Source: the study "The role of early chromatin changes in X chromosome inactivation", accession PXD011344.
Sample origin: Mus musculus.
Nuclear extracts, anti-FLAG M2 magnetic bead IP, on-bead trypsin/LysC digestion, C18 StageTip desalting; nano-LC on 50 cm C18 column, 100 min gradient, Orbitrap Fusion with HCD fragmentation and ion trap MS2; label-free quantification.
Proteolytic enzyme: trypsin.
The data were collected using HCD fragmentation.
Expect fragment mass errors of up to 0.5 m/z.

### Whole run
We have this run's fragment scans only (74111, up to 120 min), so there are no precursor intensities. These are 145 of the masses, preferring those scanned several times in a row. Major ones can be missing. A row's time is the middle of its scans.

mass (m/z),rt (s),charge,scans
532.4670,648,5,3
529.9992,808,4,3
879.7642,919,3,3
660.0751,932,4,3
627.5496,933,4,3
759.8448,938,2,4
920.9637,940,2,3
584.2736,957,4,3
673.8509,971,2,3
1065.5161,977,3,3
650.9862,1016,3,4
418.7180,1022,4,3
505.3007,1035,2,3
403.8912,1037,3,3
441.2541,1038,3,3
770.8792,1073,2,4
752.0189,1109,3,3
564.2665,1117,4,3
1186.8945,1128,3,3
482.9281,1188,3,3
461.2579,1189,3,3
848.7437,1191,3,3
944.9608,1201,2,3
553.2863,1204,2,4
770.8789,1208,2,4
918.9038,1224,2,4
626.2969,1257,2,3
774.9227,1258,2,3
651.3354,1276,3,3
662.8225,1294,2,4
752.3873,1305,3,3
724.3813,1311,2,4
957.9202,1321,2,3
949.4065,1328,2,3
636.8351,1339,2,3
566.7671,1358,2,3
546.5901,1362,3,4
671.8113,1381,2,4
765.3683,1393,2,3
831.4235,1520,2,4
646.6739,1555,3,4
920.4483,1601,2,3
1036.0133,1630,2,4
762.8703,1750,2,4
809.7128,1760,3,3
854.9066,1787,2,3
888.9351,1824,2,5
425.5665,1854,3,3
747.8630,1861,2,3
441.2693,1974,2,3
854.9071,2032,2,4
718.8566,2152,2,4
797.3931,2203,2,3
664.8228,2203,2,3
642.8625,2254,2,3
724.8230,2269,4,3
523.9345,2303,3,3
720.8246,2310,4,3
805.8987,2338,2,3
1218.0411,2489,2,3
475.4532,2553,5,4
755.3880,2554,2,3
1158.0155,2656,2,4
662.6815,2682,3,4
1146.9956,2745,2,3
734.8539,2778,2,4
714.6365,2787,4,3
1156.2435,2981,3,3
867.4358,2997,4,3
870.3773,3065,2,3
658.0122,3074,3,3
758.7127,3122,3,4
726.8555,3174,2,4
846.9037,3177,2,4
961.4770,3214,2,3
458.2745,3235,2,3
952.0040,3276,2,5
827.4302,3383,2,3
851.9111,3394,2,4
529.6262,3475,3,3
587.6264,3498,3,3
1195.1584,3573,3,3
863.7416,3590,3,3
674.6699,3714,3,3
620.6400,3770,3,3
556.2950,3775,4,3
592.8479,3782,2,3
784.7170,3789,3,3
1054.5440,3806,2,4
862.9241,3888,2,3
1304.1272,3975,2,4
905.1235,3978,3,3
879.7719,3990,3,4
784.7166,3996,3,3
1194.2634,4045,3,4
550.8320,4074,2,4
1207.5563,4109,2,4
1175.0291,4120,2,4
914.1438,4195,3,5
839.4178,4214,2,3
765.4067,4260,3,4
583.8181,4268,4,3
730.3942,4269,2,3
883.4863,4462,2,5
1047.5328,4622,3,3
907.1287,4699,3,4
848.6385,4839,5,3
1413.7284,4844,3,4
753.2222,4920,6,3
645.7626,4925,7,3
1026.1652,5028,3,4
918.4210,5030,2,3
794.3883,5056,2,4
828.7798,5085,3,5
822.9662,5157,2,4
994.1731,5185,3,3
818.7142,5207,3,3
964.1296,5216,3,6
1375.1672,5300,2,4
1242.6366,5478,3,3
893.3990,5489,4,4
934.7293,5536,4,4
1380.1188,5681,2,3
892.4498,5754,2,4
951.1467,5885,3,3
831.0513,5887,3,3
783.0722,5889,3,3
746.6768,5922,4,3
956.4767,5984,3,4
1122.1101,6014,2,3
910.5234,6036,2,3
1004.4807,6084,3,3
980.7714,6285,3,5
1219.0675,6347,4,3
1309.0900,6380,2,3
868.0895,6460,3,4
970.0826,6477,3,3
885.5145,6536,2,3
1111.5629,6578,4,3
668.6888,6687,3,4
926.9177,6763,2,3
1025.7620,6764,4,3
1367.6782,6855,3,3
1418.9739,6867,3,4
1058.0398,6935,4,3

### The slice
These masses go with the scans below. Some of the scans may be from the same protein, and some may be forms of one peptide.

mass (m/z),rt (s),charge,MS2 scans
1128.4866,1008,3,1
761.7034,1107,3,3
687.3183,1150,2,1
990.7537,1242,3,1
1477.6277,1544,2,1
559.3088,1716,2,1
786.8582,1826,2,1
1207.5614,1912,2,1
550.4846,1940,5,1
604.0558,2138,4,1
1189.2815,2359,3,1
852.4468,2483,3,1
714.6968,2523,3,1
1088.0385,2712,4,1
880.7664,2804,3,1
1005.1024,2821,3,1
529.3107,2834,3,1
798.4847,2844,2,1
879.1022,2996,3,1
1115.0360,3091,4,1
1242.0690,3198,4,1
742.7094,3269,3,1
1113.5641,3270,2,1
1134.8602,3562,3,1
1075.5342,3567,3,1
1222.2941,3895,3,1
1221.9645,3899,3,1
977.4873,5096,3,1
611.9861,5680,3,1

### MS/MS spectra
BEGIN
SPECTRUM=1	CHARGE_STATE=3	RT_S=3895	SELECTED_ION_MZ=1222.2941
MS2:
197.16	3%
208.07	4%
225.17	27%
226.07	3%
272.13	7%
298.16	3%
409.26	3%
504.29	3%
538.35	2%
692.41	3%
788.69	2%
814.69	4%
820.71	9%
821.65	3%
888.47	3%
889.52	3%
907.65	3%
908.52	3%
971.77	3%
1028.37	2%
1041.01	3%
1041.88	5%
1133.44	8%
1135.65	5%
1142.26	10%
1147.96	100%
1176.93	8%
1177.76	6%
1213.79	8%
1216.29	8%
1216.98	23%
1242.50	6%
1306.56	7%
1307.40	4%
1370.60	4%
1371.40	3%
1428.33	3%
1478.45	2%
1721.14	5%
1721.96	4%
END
Putative peptide: SHPSLSTTNQQMSPIIQ[Deamidated]SVGSTSSSPALLGIREPR, possible, 45% or SHPSLSTTNQQ[Deamidated]MSPIIQSVGSTSSSPALLGIREPR, unlikely, 10% or SHPSLSTTN[Deamidated]QQMSPIIQSVGSTSSSPALLGIREPR, unlikely, 10% or SHPSLSTTNQ[Deamidated]QMSPIIQSVGSTSSSPALLGIREPR, unlikely, 5%
Same sequence; the site is what is uncertain.
Protein: Plakophilin-4 (Pkp4, Q68FH0), if the peptide is right
Marked peaks, assuming the first:
y33 3+	1147.96
b2	225.17
b22 2+	1142.26
y22 2+ or b22-H2O 2+	1133.44
p-H2O 3+	1216.29
y2	272.13
y25 2+	1306.56
y33 2+	1721.14
y26 2+	1370.60
y16 2+	814.69
b5-H2O	504.29
a2	197.16
b4	409.26
y18 2+	907.65
y28 2+	1478.45

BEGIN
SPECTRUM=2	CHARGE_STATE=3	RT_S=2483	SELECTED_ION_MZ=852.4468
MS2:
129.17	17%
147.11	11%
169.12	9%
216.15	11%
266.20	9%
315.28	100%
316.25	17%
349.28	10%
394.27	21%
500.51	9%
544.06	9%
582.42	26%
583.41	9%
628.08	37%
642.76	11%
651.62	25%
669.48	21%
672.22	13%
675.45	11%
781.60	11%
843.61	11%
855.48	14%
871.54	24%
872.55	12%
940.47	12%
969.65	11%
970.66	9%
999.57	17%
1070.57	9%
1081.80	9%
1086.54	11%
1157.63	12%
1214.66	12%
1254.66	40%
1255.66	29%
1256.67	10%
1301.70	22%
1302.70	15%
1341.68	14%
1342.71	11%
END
Putative peptide: KPPAPPSPVQSQSPSTNWSPAVPAK, confident, 99%
Protein: Serine/arginine repetitive matrix protein 1 (Srrm1, Q52KI8)
Marked peaks:
y3	315.28
y12	1254.66
y12 2+	628.08
y12 iso1	1255.66
y6	582.42
b13 2+	651.62
b9	871.54
b13	1301.70
b4	394.27
y7	669.48
y1-H2O	129.17
b10	999.57
b13 iso1	1302.70
y13	1341.68
y8	855.48
b12	1214.66
b9 iso1	872.55
y11	1157.63
y9	969.65
b11	1086.54
y1	147.11
b7	675.45
y13 iso1	1342.71
b11 2+	544.06
b10 2+	500.51
y6 iso1	583.41
y10	1070.57
y21 2+	1081.80

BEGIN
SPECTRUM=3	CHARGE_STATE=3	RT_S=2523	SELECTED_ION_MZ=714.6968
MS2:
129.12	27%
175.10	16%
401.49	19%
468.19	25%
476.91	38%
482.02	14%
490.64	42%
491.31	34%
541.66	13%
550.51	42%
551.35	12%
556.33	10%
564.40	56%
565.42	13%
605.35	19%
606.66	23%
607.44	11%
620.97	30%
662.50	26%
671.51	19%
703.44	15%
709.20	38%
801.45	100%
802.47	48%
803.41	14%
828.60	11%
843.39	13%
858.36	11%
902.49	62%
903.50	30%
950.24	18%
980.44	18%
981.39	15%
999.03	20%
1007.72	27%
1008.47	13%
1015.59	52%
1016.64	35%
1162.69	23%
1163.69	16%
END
Putative peptide: KDGWNQNHFITPVSTLER, confident, 99%
Protein: Plakophilin-4 (Pkp4, Q68FH0)
Marked peaks:
y7	801.45
y8	902.49
b9 2+	564.40
y9	1015.59
y7 iso1	802.47
b8 2+	490.64
y9 iso1	1016.64
b10 2+	620.97
y8 iso1	903.50
y17 2+	1007.72
b11-H2O 2+	662.50
y10	1162.69
b11 2+	671.51
y7 2+	401.49
y5	605.35
y16 2+	950.24
b8	980.44
y1	175.10
y10 iso1	1163.69
b7	843.39
y14 2+	828.60

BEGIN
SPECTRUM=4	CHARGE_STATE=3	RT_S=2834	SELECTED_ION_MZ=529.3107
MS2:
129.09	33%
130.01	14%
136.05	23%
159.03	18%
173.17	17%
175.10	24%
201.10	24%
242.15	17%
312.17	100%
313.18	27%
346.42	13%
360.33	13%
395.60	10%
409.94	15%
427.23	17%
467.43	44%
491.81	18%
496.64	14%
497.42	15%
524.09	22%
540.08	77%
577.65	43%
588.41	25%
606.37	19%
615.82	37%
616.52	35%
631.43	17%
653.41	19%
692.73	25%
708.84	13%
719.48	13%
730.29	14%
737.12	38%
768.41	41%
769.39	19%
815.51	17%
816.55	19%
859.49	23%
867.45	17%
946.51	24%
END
Putative peptide: LGGIKHLVDLLDHR, confident, 99%
Protein: Plakophilin-4 (Pkp4, Q68FH0)
Marked peaks:
y2	312.17
y4	540.08
b9 2+	467.43
y6	768.41
y13 2+	737.12
b6-H2O	588.41
y1	175.10
b10 2+	524.09
y6 iso1	769.39
b6	606.37
y5	653.41
y13 3+	491.81
y7	867.45
y3	427.23
b8 2+	409.94
y12 2+	708.84
b7	719.48
b7 2+	360.33

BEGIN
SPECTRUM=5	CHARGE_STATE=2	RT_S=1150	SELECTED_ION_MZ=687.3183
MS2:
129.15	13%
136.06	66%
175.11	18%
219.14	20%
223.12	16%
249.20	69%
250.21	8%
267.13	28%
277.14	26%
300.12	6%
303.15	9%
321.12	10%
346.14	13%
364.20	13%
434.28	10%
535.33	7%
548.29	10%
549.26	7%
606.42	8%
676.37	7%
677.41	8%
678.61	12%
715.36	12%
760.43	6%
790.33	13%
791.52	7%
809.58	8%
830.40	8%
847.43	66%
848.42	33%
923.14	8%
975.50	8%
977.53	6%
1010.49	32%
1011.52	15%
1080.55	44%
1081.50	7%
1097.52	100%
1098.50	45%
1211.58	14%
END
Putative peptide: YLSYGNQNMQR, confident, 99%
Protein: Methylcytosine dioxygenase TET2 (Tet2, Q4JK59)
Marked peaks:
y9	1097.52
a2	249.20
y7	847.43
y9 iso1	1098.50
y7 iso1	848.42
y8	1010.49
b2	277.14
y1	175.11
y8 iso1	1011.52
b3	364.20
y6	790.33
b3-H2O	346.14
p-H2O 2+	678.61
y4	548.29
y3	434.28
y2	303.15
y7-NH3	830.40
y6 iso1	791.52
y5	676.37

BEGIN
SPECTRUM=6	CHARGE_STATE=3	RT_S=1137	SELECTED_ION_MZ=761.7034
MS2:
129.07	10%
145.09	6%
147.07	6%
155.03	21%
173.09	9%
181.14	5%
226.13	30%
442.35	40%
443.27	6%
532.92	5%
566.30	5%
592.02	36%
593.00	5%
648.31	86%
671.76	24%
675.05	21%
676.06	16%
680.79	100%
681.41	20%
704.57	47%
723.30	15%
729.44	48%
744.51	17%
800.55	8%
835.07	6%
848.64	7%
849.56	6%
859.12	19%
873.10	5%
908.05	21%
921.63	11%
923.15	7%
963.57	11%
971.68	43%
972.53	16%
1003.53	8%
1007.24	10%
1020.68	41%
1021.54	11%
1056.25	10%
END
Putative peptide: ATAPQTQHVS[Phospho]PMRQVEPPTK, probable, 90%
Protein: Elongation factor 1-delta (Eef1d, P57776)
Marked peaks:
y17 3+ or b19-H3PO4 3+	680.79
y16 3+ or y17-H3PO4 3+	648.31
p-H3PO4 3+	729.44
y18 3+	704.57
y17-H3PO4 2+ or y16 2+	971.68
y17 2+	1020.68
y4	442.35
y10 2+	592.02
b3-H2O	226.13
b2-H2O	155.03
y15 2+	908.05
b7-NH3	681.41
y15-H3PO4 2+	859.12
y13-H3PO4 2+	744.51
b16 2+	921.63
y18 2+	1056.25
y1-H2O	129.07
y18-H3PO4 2+	1007.24
b2	173.09
b10-H3PO4	1003.53
y16-H3PO4 2+	923.15
y4 iso1	443.27
a2	145.09
y1	147.07

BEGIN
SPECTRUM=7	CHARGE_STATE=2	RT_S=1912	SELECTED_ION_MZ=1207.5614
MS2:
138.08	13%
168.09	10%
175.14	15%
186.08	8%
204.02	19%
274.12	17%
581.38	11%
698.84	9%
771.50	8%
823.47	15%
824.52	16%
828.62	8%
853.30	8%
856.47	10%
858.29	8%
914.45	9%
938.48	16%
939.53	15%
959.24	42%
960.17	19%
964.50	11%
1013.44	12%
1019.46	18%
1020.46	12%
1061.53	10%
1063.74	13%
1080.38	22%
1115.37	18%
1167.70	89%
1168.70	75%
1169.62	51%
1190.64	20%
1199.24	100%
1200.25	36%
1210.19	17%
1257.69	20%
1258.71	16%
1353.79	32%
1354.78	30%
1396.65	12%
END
Putative peptide: KETESEAEDDNLDDLERHLR, probable, 90%
Protein: Serine/arginine repetitive matrix protein 1 (Srrm1, Q52KI8)
Marked peaks:
b9	1019.46
y7	938.48
y1	175.14
y6	823.47
b9 iso1	1020.46
y4	581.38
y11 2+	698.84

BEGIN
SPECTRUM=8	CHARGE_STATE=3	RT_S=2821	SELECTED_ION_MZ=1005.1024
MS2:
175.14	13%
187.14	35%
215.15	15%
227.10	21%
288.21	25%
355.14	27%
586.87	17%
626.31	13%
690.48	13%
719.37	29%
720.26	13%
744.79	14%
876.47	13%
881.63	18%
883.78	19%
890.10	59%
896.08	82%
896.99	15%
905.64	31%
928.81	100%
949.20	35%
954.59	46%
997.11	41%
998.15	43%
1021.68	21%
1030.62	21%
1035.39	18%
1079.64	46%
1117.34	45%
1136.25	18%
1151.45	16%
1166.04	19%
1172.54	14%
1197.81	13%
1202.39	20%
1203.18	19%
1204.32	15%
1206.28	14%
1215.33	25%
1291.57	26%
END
Putative peptide: TEPEQGTLYSPEQTS[Phospho]LHESEGSLGNSR, possible, 55% or TEPEQGTLYSPEQT[Phospho]SLHESEGSLGNSR, unlikely, 25% or TEPEQGTLYS[Phospho]PEQTSLHESEGSLGNSR, unlikely, 5%
Same sequence; the site is what is uncertain.
Protein: Plakophilin-4 (Pkp4, Q68FH0)
Marked peaks, assuming the first:
y25 3+	928.81
y24 3+ or y25-H3PO4 3+	896.08
y19 2+	1079.64
y17 2+	954.59
y18 2+	998.15
y18-H3PO4 2+	949.20
y17-H3PO4 2+ or y16 2+	905.64
y22 2+	1215.33
y19-H3PO4 2+	1030.62
y22-H3PO4 2+	1166.04
y20 2+	1136.25
y10	1035.39
y11 2+	586.87
y11	1172.54
y22-H2O 2+	1206.28
y7	690.48
y1	175.14

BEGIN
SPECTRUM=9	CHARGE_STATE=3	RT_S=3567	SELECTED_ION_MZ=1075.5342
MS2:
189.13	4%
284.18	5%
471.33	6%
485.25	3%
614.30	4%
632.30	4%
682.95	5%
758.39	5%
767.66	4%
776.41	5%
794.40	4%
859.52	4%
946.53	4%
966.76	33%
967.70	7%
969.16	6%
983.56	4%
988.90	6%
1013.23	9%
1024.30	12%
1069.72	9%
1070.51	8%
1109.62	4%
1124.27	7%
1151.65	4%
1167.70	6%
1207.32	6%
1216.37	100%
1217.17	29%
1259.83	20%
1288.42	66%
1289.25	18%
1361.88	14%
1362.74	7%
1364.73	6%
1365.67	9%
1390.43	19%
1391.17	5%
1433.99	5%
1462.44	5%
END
Putative peptide: TSLGSGFGSPSVTDSRPLNPSAYSSSTLPAQR, confident, 99%
Protein: Plakophilin-4 (Pkp4, Q68FH0)
Marked peaks:
y23 2+	1216.37
y25 2+	1288.42
y18 2+	966.76
y24 2+	1259.83
y27 2+	1390.43
y26 2+	1361.88
y19 2+	1024.30
p-H2O 3+	1069.72
y30 3+	1013.23
y21 2+	1124.27
y4	471.33
y13	1364.73
y22 2+	1167.70
y23-H2O 2+	1207.32
b3-H2O	284.18
b9-H2O	776.41
y28 2+	1433.99
y29 2+	1462.44
b7-H2O	632.30
y9	946.53
y10	1109.62
b9	794.40
y8	859.52
b2	189.13
b6-H2O	485.25

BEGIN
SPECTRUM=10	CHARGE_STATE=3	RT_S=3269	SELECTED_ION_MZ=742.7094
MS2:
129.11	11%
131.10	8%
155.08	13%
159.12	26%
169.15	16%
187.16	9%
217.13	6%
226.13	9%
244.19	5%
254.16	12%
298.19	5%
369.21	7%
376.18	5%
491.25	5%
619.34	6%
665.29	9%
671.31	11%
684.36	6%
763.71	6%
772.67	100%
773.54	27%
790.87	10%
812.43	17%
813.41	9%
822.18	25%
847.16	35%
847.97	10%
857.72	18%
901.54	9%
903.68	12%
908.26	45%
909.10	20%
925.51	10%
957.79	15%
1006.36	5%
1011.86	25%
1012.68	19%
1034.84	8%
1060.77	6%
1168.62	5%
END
Putative peptide: SAGPVTAVPYDDKIFYNSGPK, confident, 99%
Protein: Tudor domain-containing protein 3 (Tdrd3, Q91W18)
Marked peaks:
y13 2+	772.67
y16 2+	908.26
b2	159.12
y14 2+	822.18
y15 2+	857.72
y7	812.43
y17 2+	957.79
y1-H2O	129.11
y18 3+	671.31
y8	925.51
y6	665.29
y2-H2O	226.13
y7 iso1	813.41
a2	131.10
y19 2+	1034.84
y2	244.19
y18 2+	1006.36
y10	1168.62

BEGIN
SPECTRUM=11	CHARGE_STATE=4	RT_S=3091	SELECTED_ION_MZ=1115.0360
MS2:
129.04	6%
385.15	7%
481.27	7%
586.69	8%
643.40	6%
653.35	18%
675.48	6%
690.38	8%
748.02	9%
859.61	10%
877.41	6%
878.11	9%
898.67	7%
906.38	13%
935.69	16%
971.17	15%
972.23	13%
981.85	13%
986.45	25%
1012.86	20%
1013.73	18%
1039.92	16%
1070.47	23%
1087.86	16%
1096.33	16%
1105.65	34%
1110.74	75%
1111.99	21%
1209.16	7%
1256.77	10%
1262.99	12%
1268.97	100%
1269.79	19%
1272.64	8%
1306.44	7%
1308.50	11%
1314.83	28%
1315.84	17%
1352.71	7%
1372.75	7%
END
Putative peptide: VSDTIHPNNYLIRTEPEQGTLYSPEQ[Deamidated]TSLHESEGSLGNSR, possible, 40% or VSDTIHPNNYLIRTEPEQGTLYSPEQTSLHESEGSLGNSR via the M+1 peak, unlikely, 25% or VSDTIHPNNYLIRTEPEQ[Deamidated]GTLYSPEQTSLHESEGSLGNSR, unlikely, 15%
Protein: Plakophilin-4 (Pkp4, Q68FH0), if the peptide is right
Marked peaks, assuming the first:
y34 3+	1268.97
p-H2O 4+	1110.74
y35 3+	1314.83
b6	653.35
y19 2+	1039.92
y20 2+ or b29 3+	1096.33
y9	906.38
b33 3+	1256.77
y11 2+	586.69
y7	690.38
y13	1372.75
b4-H2O	385.15
y12 2+	643.40

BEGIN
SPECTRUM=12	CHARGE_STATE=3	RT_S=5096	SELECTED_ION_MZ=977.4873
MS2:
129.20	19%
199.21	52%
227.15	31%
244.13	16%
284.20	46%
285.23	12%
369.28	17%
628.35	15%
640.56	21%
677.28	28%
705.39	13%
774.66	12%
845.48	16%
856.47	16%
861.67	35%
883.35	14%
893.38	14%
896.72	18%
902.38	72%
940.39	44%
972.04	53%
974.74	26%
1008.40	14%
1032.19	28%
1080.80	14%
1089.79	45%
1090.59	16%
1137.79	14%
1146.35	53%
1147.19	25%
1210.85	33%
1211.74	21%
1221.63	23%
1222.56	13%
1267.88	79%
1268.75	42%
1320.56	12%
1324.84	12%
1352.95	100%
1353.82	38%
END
Putative peptide: LLGLNELDDLLGKESPSKDSEPSCWGK, confident, 99%
Protein: Plakophilin-4 (Pkp4, Q68FH0)
Marked peaks:
y25 2+	1352.95
y23 2+	1267.88
y25 3+	902.38
y21 2+	1146.35
a2	199.21
b3	284.20
y20 2+	1089.79
y16 2+	861.67
y22 2+	1210.85
b2	227.15
y6	677.28
y19 2+	1032.19
y18 2+	974.74
b6	640.56
y1-H2O	129.20
a4	369.28
b16-H2O 2+ or y23 3+	845.48
y8	893.38
y24 3+	883.35
y9	1008.40
y12	1320.56

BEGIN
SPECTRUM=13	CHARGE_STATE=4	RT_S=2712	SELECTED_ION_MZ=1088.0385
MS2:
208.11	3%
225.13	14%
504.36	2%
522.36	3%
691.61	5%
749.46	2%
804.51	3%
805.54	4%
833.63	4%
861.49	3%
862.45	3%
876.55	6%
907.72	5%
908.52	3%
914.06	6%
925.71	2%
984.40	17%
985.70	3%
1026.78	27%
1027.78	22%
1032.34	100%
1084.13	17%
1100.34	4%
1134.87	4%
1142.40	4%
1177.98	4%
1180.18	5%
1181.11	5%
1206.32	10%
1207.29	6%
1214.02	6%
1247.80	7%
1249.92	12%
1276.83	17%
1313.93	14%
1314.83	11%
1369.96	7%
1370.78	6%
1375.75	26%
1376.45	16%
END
Putative peptide: SHPSLSTTNQQMSPIIQSGSSKPSPIYISSYSSPAREQNR via the M+1 peak, likely, 80%
Protein: a variant or close relative of Plakophilin-4 (Pkp4, Q68FH0), if the peptide is right
Marked peaks:
b20-H2O 2+	1032.34
y18 2+	1026.78
y36 3+ or y24 2+	1313.93
b2	225.13
y23 2+	1249.92
y22 2+	1206.32
y25 2+	1369.96
y22 3+	804.51
b17 2+	925.71

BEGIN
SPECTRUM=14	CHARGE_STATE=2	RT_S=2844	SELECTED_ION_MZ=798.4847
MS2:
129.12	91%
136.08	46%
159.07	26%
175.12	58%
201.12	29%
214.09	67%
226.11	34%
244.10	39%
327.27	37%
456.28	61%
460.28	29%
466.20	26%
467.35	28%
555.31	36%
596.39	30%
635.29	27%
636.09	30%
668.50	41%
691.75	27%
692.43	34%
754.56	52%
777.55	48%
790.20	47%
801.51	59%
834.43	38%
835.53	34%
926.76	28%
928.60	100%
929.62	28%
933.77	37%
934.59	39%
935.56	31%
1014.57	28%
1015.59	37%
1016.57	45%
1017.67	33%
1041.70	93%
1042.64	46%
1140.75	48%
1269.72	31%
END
Putative peptide: VNLEVIKPWITKR, confident, 99%
Protein: Serine/arginine repetitive matrix protein 1 (Srrm1, Q52KI8)
Marked peaks:
y7	928.60
y8	1041.70
b2	214.09
b4	456.28
y1	175.12
y9	1140.75
y8 iso1	1042.64
b6	668.50
b3	327.27
b5	555.31
y10	1269.72
y7 iso1	929.62
y10 2+	635.29
y11 2+	691.75
imm W	159.07

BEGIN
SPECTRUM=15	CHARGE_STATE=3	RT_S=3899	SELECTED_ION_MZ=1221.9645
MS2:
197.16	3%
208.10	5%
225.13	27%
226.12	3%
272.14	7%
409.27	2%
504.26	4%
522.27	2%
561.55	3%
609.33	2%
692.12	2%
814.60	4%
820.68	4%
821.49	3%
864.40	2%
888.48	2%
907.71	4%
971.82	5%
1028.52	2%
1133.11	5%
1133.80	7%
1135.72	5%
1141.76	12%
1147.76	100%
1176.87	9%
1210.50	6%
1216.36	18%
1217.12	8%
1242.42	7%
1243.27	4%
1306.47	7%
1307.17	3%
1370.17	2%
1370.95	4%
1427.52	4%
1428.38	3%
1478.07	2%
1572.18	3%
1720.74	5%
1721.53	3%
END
Putative peptide: SHPSLSTTNQQMSPIIQSVGSTSSSPALLGIREPR, confident, 99%
Protein: Plakophilin-4 (Pkp4, Q68FH0)
Marked peaks:
y33 3+	1147.76
b2	225.13
p-H2O 3+	1216.36
b22 2+	1141.76
y23 2+	1176.87
y24 2+	1242.42
y25 2+	1306.47
y2	272.14
y33 2+	1720.74
y19 2+	971.82
y16 2+	814.60
y18 2+	907.71
b5-H2O	504.26
y27 2+	1427.52
a2	197.16
y30 2+	1572.18
y10 2+	561.55
b5	522.27
y26 2+	1370.17
b6	609.33
y20 2+	1028.52
b4	409.27

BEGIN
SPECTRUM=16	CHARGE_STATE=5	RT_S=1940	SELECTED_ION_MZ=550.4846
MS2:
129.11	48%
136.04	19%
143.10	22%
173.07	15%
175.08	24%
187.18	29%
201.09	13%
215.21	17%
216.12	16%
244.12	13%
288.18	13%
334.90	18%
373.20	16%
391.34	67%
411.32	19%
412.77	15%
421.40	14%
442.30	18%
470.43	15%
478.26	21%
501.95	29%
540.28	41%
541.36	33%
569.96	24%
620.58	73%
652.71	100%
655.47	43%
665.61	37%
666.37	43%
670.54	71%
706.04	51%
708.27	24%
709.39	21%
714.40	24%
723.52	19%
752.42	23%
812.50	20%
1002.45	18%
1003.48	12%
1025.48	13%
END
Putative peptide: AAATEHSQRELDTVTLEDIKEHVR, confident, 99%
Protein: 26S proteasome non-ATPase regulatory subunit 3 (Psmd3, P14685)
Marked peaks:
y10 2+	620.58
y6 2+	391.34
b13 2+	706.04
b12 2+	655.47
y4	540.28
y1	175.08
b2	143.10
y3	411.32
y18 3+	723.52
b7 2+ or y5 2+	334.90
y8	1025.48

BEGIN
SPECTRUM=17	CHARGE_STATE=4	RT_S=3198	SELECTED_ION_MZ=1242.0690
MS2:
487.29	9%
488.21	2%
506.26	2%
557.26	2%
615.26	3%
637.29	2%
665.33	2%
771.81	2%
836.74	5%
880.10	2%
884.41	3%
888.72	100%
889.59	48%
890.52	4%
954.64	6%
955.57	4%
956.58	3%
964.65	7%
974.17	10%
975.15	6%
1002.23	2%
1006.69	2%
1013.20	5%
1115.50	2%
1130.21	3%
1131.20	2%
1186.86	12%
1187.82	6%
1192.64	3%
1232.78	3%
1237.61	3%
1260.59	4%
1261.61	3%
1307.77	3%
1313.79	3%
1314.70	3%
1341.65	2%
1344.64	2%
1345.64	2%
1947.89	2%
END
Putative peptide: no confident match

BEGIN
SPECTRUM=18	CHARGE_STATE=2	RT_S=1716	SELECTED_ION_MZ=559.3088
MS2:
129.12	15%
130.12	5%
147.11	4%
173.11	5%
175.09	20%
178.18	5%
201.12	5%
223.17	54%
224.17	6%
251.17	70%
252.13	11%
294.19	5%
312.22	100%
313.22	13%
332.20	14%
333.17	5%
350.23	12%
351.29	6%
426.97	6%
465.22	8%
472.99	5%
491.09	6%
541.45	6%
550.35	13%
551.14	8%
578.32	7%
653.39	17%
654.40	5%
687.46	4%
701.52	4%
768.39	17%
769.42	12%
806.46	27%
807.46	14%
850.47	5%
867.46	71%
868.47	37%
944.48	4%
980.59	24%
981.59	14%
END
Against scan 4, the neutral mass is about 468.31 Da lighter. Recurring here: that scan's y1, y2, y5, y6 and y7. Shifted by that mass: scan 4's b7 to 251.17 (b2 here).
Putative peptide: HLVDLLDHR, confident, 99%
Protein: Plakophilin-4 (Pkp4, Q68FH0)
Marked peaks:
y2	312.22
y7	867.46
b2	251.17
a2	223.17
y7 iso1	868.47
b7	806.46
y8	980.59
y1	175.09
y5	653.39
y6	768.39
b3-H2O	332.20
y8 iso1	981.59
b7 iso1	807.46
b3	350.23
b4	465.22
b5	578.32
y5 iso1	654.40
y7-NH3	850.47
y2-H2O	294.19

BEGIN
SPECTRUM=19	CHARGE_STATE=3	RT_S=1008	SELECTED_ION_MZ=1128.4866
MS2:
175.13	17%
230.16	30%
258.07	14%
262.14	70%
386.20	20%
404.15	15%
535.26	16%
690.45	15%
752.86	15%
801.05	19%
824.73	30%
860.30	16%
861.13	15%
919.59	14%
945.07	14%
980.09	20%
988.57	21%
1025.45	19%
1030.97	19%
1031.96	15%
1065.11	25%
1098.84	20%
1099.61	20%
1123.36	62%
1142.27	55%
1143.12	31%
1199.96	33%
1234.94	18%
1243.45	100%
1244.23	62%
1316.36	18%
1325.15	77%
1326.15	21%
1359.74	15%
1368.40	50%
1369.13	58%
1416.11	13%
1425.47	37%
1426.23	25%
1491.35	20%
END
Putative peptide: SSTQMNSYSDSGYQEAGSFHNSQTVNKADSR, probable, 90%
Protein: Plakophilin-4 (Pkp4, Q68FH0)
Marked peaks:
y23 2+	1243.45
y2	262.14
y21 2+	1142.27
y25 2+	1368.40
y26 2+	1425.47
y22 2+	1199.96
y18 2+	988.57
b4-H2O	386.20
y20 2+	1098.84
y1 or b2	175.13
b5	535.26
y13 2+	752.86
b4	404.15
y6	690.45
b3-H2O	258.07
y26-H2O 2+	1416.11

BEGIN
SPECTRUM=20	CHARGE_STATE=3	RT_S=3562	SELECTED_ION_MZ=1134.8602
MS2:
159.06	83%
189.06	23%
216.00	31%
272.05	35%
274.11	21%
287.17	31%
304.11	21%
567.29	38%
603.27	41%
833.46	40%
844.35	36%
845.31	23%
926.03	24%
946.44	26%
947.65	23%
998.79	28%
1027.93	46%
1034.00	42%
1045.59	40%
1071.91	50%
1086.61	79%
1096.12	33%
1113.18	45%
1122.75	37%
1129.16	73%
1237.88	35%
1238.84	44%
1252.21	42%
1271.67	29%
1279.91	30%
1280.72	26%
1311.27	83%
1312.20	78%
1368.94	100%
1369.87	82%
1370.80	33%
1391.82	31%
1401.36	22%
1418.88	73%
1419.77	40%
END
Putative peptide: STTNYVDFYSTKRPSYRAEQ[Deamidated]YPGSPDSWV, possible, 55% or STTNYVDFYSTKRPSYRAEQYPGSPDSWV via the M+1 peak, unlikely, 20%
Deamidation and a 13C precursor both add about 1 Da.
Protein: Plakophilin-4 (Pkp4, Q68FH0), if the peptide is right
Marked peaks, assuming the first:
y23 2+	1368.94
imm W	159.06
p-H2O 3+	1129.16
y24 2+	1418.88
y19 2+	1113.18
b17 2+ or b27 3+	1034.00
y5	603.27
b5	567.29
y8	844.35
y21 2+	1237.88
b3-H2O	272.05
b28 3+	1096.12
b24-H2O 2+	1391.82
b21 2+	1279.91
y17 2+	998.79
y24 3+	946.44
b2	189.06
y8 iso1	845.31
y2	304.11

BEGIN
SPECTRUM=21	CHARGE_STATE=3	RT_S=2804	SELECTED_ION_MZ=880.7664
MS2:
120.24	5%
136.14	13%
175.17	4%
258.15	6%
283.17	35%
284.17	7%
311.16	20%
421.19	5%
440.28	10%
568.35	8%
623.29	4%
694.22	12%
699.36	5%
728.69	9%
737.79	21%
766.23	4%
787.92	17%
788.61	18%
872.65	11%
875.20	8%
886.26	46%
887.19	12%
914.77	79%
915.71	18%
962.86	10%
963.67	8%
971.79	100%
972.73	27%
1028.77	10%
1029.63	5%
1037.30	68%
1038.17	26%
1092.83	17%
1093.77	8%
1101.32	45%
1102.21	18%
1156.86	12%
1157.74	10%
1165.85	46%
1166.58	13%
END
Putative peptide: FYEQMNGPVTSGSRQENGASVILR, probable, 90%
Protein: Elongation factor 1-delta (Eef1d, P57776)
Marked peaks:
y19 2+	971.79
y18 2+	914.77
y20 2+	1037.30
y17 2+	886.26
y22 2+	1165.85
y21 2+	1101.32
a2	283.17
y14 2+	737.79
b2	311.16
y15 2+	787.92
imm Y	136.14
y13 2+	694.22
y22-H2O 2+	1156.86
b3	440.28
b4	568.35
b5	699.36
y1	175.17

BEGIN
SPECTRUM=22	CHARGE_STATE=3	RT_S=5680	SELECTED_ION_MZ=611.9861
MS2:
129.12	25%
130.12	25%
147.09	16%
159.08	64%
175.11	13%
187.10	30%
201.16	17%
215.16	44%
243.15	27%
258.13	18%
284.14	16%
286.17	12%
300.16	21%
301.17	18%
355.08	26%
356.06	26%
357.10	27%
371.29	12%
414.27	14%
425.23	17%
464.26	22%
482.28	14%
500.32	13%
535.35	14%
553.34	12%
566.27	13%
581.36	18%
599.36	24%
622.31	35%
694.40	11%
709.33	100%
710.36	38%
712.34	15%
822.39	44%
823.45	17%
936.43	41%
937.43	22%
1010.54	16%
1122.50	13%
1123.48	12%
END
Putative peptide: ELVTGVLWNLSSCDAVK, confident, 99%
Protein: Plakophilin-4 (Pkp4, Q68FH0)
Marked peaks:
y7	709.33
imm W	159.08
a2	215.16
y8	822.39
y9	936.43
y7 iso1	710.36
y6	622.31
b2	243.15
y7 2+	355.08
y1-H2O	129.12
b6	599.36
y9 iso1	937.43
y3-NH3 or b6 2+	300.16
b6-H2O	581.36
b4-H2O	425.23
y8 iso1	823.45
y1	147.09
b7	712.34
y5	535.35
y4-H2O	414.27
b5-H2O	482.28
b5	500.32
y10	1122.50
b7-H2O	694.40

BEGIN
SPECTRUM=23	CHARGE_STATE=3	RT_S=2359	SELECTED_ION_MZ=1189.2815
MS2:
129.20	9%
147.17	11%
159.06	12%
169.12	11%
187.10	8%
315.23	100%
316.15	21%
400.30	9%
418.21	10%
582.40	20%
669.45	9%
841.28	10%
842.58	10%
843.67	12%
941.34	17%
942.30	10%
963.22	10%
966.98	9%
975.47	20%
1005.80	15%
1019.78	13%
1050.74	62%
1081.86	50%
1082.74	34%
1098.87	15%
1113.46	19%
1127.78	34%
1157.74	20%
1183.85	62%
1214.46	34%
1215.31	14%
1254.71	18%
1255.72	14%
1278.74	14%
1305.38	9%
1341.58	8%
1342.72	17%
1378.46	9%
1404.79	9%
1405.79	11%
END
Compared with scan 2, the neutral mass is about 1010.50 Da heavier. Recurring here: scan 2's y1, y3, y6, y7, y11, y12, y13 and y21 2+. Moved by the same mass, divided by the ion's charge: that scan's b4 to 1404.79 (b15 here), b10 2+ to 1005.80 (b21 2+ here).
Putative peptide: SVSGSPEPAAKKPPAPPSPVQSQSPSTNWSPAVPAK, probable, 90%
Protein: Serine/arginine repetitive matrix protein 1 (Srrm1, Q52KI8)
Marked peaks:
y3	315.23
y21 2+	1081.86
y24 2+	1214.46
y11	1157.74
y6	582.40
b23 2+	1113.46
y12	1254.71
y18 2+ or b20 2+	941.34
b21 2+	1005.80
y12 iso1	1255.72
imm W	159.06
b18 2+	843.67
b2-H2O	169.12
y1	147.17
b5	418.21
y7	669.45
b15	1404.79
b5-H2O	400.30
y1-H2O	129.20
b2	187.10
y13	1341.58

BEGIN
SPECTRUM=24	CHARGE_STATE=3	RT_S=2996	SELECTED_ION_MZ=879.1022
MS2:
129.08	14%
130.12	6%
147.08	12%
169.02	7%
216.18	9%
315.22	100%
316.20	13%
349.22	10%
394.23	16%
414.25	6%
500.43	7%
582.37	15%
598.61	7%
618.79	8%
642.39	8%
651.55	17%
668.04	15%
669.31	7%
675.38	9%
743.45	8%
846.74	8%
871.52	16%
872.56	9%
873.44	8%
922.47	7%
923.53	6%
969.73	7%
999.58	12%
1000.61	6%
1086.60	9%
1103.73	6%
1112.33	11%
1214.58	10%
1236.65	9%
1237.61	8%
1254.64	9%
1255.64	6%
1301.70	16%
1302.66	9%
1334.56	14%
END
Putative peptide: KPPAPPSPVQSQSPSTNWS[Phospho]PAVPAK, possible, 40% or KPPAPPSPVQSQSPST[Phospho]NWSPAVPAK, unlikely, 20% or KPPAPPSPVQSQSPS[Phospho]TNWSPAVPAK, unlikely, 20% or KPPAPPSPVQSQS[Phospho]PSTNWSPAVPAK, unlikely, 20%
Same sequence; the site is what is uncertain.
Protein: Serine/arginine repetitive matrix protein 1 (Srrm1, Q52KI8)
Marked peaks, assuming the first:
y3	315.22
b13 2+	651.55
b13	1301.70
b4	394.23
b9	871.52
y6	582.37
y12 2+	668.04
y1-H2O	129.08
y12	1334.56
y1	147.08
b10	999.58
b22-H3PO4 2+	1112.33
b12	1214.58
b7	675.38
b13 iso1	1302.66
b9 iso1	872.56
b11	1086.60
b13-H2O 2+	642.39
y11	1237.61
y12-H3PO4 2+	618.79
p-H3PO4 3+	846.74
b15 2+	743.45
b10 2+	500.43
y4	414.25
b10 iso1	1000.61

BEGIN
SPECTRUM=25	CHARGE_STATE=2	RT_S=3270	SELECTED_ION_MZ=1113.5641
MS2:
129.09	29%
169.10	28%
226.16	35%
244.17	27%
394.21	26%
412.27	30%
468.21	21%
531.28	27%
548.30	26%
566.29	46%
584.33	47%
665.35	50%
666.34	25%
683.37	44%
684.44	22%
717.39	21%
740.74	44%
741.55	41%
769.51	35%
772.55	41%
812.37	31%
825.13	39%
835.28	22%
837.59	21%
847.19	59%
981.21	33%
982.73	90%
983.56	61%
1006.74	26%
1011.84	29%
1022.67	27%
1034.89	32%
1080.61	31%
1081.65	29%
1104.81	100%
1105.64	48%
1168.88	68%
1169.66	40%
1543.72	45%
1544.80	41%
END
Same neutral mass as scan 10, in a different charge state and at about the same time. The peaks in common include that scan's y2, y6, y7, y13 2+ and y19 2+.
Putative peptide: SAGPVTAVPYDDKIFYNSGPK, probable, 90%
Protein: Tudor domain-containing protein 3 (Tdrd3, Q91W18)
Marked peaks:
p-H2O 2+	1104.81
y6	665.35
b7	584.33
b7-H2O	566.29
y13	1543.72
b8	683.37
y13 iso1	1544.80
y13 2+	772.55
y2-H2O	226.16
y19 2+	1034.89
y7	812.37
b5	412.27
y1-H2O	129.09
y2	244.17
b5-H2O	394.21
y6 iso1	666.34
b8 iso1	684.44

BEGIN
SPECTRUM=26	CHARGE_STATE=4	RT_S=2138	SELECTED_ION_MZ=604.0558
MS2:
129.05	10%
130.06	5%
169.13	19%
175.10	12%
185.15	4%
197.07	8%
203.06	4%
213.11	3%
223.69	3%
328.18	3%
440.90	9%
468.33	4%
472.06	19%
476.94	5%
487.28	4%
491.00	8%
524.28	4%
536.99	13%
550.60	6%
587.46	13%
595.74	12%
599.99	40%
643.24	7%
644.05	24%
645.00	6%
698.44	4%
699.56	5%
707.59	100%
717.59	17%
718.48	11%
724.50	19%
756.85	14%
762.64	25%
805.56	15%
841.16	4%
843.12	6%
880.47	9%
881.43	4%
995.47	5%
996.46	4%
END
Relative to scan 3, the neutral mass is about 271.13 Da heavier. Recurring here: scan 3's b8 2+ and y1. Moved by the same mass, divided by the ion's charge: scan 3's y7 2+ to 536.99 (y9 2+ here).
Putative peptide: KDGWNQNHFITPVSTLERDR, confident, 99%
Protein: Plakophilin-4 (Pkp4, Q68FH0)
Marked peaks:
p-H2O 4+	599.99
y19 3+	762.64
y11 2+	644.05
y12 2+	717.59
y9 2+	536.99
y10 2+	587.46
y1	175.10
b8 2+	491.00
y16 3+	643.24
y14 2+	843.12
b4	487.28
y3 2+	223.69

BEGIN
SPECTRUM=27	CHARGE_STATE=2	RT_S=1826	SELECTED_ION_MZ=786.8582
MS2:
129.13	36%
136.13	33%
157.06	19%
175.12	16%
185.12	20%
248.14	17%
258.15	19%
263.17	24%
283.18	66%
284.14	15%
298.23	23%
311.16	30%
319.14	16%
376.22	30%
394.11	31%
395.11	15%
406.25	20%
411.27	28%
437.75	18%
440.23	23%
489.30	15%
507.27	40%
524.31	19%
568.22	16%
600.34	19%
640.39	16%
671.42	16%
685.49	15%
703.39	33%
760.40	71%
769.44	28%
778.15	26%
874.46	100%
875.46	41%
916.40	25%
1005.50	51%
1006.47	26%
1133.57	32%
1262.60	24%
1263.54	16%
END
Compared with scan 21, this peptide measures about 1067.58 Da lighter. Shared peaks include that scan's b2, b3, b4 and y1. Shifted by that mass, divided by the ion's charge: that scan's y19 2+ to 437.75 (y9 2+ here).
Putative peptide: FYEQMNGPVTSGSR, confident, 99%
Protein: Elongation factor 1-delta (Eef1d, P57776)
Marked peaks:
y9	874.46
y8	760.40
a2	283.18
y10	1005.50
y9 iso1	875.46
y5	507.27
imm Y	136.13
y7	703.39
y11	1133.57
b2	311.16
p-H2O 2+	778.15
y10 iso1	1006.47
y12	1262.60
b3	440.23
y4	406.25
y1-H2O	157.06
y9 2+	437.75
b4	568.22
y12 iso1	1263.54
y1	175.12
y3	319.14
y5-H2O	489.30

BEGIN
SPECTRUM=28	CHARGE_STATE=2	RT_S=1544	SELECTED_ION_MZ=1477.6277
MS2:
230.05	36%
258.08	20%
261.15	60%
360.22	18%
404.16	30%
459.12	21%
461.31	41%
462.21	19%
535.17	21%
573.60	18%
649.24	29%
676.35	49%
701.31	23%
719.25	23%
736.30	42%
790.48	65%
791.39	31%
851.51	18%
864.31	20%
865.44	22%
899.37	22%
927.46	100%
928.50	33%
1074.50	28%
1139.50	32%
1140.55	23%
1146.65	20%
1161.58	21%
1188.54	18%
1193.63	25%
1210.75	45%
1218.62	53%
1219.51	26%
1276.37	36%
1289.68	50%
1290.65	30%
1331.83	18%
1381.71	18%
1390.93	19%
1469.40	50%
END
Relative to scan 19, the neutral mass is about 429.20 Da lighter. The peaks in common include that scan's b4 and b5. Shifted by that mass, divided by the ion's charge: that scan's y6 to 261.15 (y2 here), y26 2+ to 1210.75 (y22 2+ here).
Putative peptide: SSTQMNSYSDSGYQEAGSFHNSQTVNK, confident, 99%
Protein: Plakophilin-4 (Pkp4, Q68FH0)
Marked peaks:
y8	927.46
y7	790.48
y2	261.15
y11	1218.62
y12	1289.68
y6	676.35
y22 2+	1210.75
b7	736.30
y4	461.31
y23 2+	1276.37
y8 iso1	928.50
y7 iso1	791.39
b4	404.16
y12 iso1	1290.65
b6	649.24
y9	1074.50
y11 iso1	1219.51
b7-NH3	719.25
b8	899.37
y10	1161.58
b5	535.17
b3-H2O	258.08
y25 2+	1390.93
y3	360.22
b11	1188.54
y25-H2O 2+	1381.71

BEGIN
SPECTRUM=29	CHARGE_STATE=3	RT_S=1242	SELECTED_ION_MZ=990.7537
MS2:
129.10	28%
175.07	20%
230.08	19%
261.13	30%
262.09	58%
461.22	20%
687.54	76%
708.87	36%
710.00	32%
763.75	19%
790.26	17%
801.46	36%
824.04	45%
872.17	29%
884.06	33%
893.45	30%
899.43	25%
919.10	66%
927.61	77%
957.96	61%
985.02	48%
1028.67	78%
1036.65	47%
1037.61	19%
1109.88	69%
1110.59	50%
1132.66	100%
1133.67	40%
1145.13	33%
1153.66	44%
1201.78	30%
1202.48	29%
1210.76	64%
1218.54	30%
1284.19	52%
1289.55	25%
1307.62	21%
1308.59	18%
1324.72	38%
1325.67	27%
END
Relative to scan 28, this peptide measures about 16.00 Da heavier. The peaks in common include scan 28's y2, y4, y7, y11, y12 and y22 2+. Moved by the same mass, divided by the ion's charge: scan 28's y23 2+ to 1284.19.
Putative peptide: SSTQM[Oxidation]NSYSDSGYQEAGSFHNSQTVNK, confident, 99%
Protein: Plakophilin-4 (Pkp4, Q68FH0)
Marked peaks:
y19 2+	1028.67
y17 2+ or y8	927.61
y20 2+	1109.88
y22 2+	1210.76
y23 2+	1284.19
y21 2+	1153.66
y16 2+	884.06
y11	1218.54
y2	261.13
y1-H2O	129.10
y24 3+	899.43
y12	1289.55
b2	175.07
y4	461.22
y21-H2O 3+ or y21-NH3 3+	763.75
y7	790.26

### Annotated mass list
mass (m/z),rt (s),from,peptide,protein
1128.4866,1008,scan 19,SSTQMNSYSDSGYQEAGSFHNSQTVNKADSR,Pkp4
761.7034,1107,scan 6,ATAPQTQHVS[Phospho]PMRQVEPPTK,Eef1d
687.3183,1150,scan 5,YLSYGNQNMQR,Tet2
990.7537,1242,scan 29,SSTQM[Oxidation]NSYSDSGYQEAGSFHNSQTVNK,Pkp4
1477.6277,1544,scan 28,SSTQMNSYSDSGYQEAGSFHNSQTVNK,Pkp4
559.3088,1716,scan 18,HLVDLLDHR,Pkp4
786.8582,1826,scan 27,FYEQMNGPVTSGSR,Eef1d
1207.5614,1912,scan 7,KETESEAEDDNLDDLERHLR,Srrm1
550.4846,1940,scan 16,AAATEHSQRELDTVTLEDIKEHVR,Psmd3
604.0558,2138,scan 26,KDGWNQNHFITPVSTLERDR,Pkp4
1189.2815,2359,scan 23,SVSGSPEPAAKKPPAPPSPVQSQSPSTNWSPAVPAK,Srrm1
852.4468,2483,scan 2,KPPAPPSPVQSQSPSTNWSPAVPAK,Srrm1
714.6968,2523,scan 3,KDGWNQNHFITPVSTLER,Pkp4
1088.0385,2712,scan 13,SHPSLSTTNQQMSPIIQSGSSKPSPIYISSYSSPAREQNR via the M+1 peak (uncertain),"a variant or close relative of Pkp4, if the peptide is right"
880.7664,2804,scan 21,FYEQMNGPVTSGSRQENGASVILR,Eef1d
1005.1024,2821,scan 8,TEPEQGTLYSPEQTS[Phospho]LHESEGSLGNSR (site uncertain),Pkp4
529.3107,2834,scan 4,LGGIKHLVDLLDHR,Pkp4
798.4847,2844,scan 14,VNLEVIKPWITKR,Srrm1
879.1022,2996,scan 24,KPPAPPSPVQSQSPSTNWS[Phospho]PAVPAK (site uncertain),Srrm1
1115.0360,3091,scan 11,VSDTIHPNNYLIRTEPEQGTLYSPEQ[Deamidated]TSLHESEGSLGNSR (only a guess),"Pkp4, if the peptide is right"
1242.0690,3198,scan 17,unlabelled,-
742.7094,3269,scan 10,SAGPVTAVPYDDKIFYNSGPK,Tdrd3
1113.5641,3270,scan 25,SAGPVTAVPYDDKIFYNSGPK,Tdrd3
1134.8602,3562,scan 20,STTNYVDFYSTKRPSYRAEQ[Deamidated]YPGSPDSWV (uncertain),"Pkp4, if the peptide is right"
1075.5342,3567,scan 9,TSLGSGFGSPSVTDSRPLNPSAYSSSTLPAQR,Pkp4
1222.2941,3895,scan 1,SHPSLSTTNQQMSPIIQ[Deamidated]SVGSTSSSPALLGIREPR (only a guess),"Pkp4, if the peptide is right"
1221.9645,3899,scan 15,SHPSLSTTNQQMSPIIQSVGSTSSSPALLGIREPR,Pkp4
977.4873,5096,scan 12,LLGLNELDDLLGKESPSKDSEPSCWGK,Pkp4
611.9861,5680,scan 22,ELVTGVLWNLSSCDAVK,Pkp4

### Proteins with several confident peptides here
- Scans 2, 7, 14, 23 and 24: 4 peptides of Serine/arginine repetitive matrix protein 1 (Srrm1, Q52KI8). These scans cover residues 43-55, 793-828 and 911-930 of its 946 residues.
- Scans 3, 4, 8, 9, 12, 15, 18, 19, 22, 26, 28 and 29: 11 peptides of Plakophilin-4 (Pkp4, Q68FH0). These scans cover residues 118-175, 238-269, 568-581, 632-648, 761-787, 1002-1021 and 1024-1058 of its 1190 residues. Scans 1, 11, 13 and 20 may belong here too.
- Scans 6, 21 and 27: 3 peptides of Elongation factor 1-delta (Eef1d, P57776). These scans cover residues 25-48 and 124-143 of its 281 residues.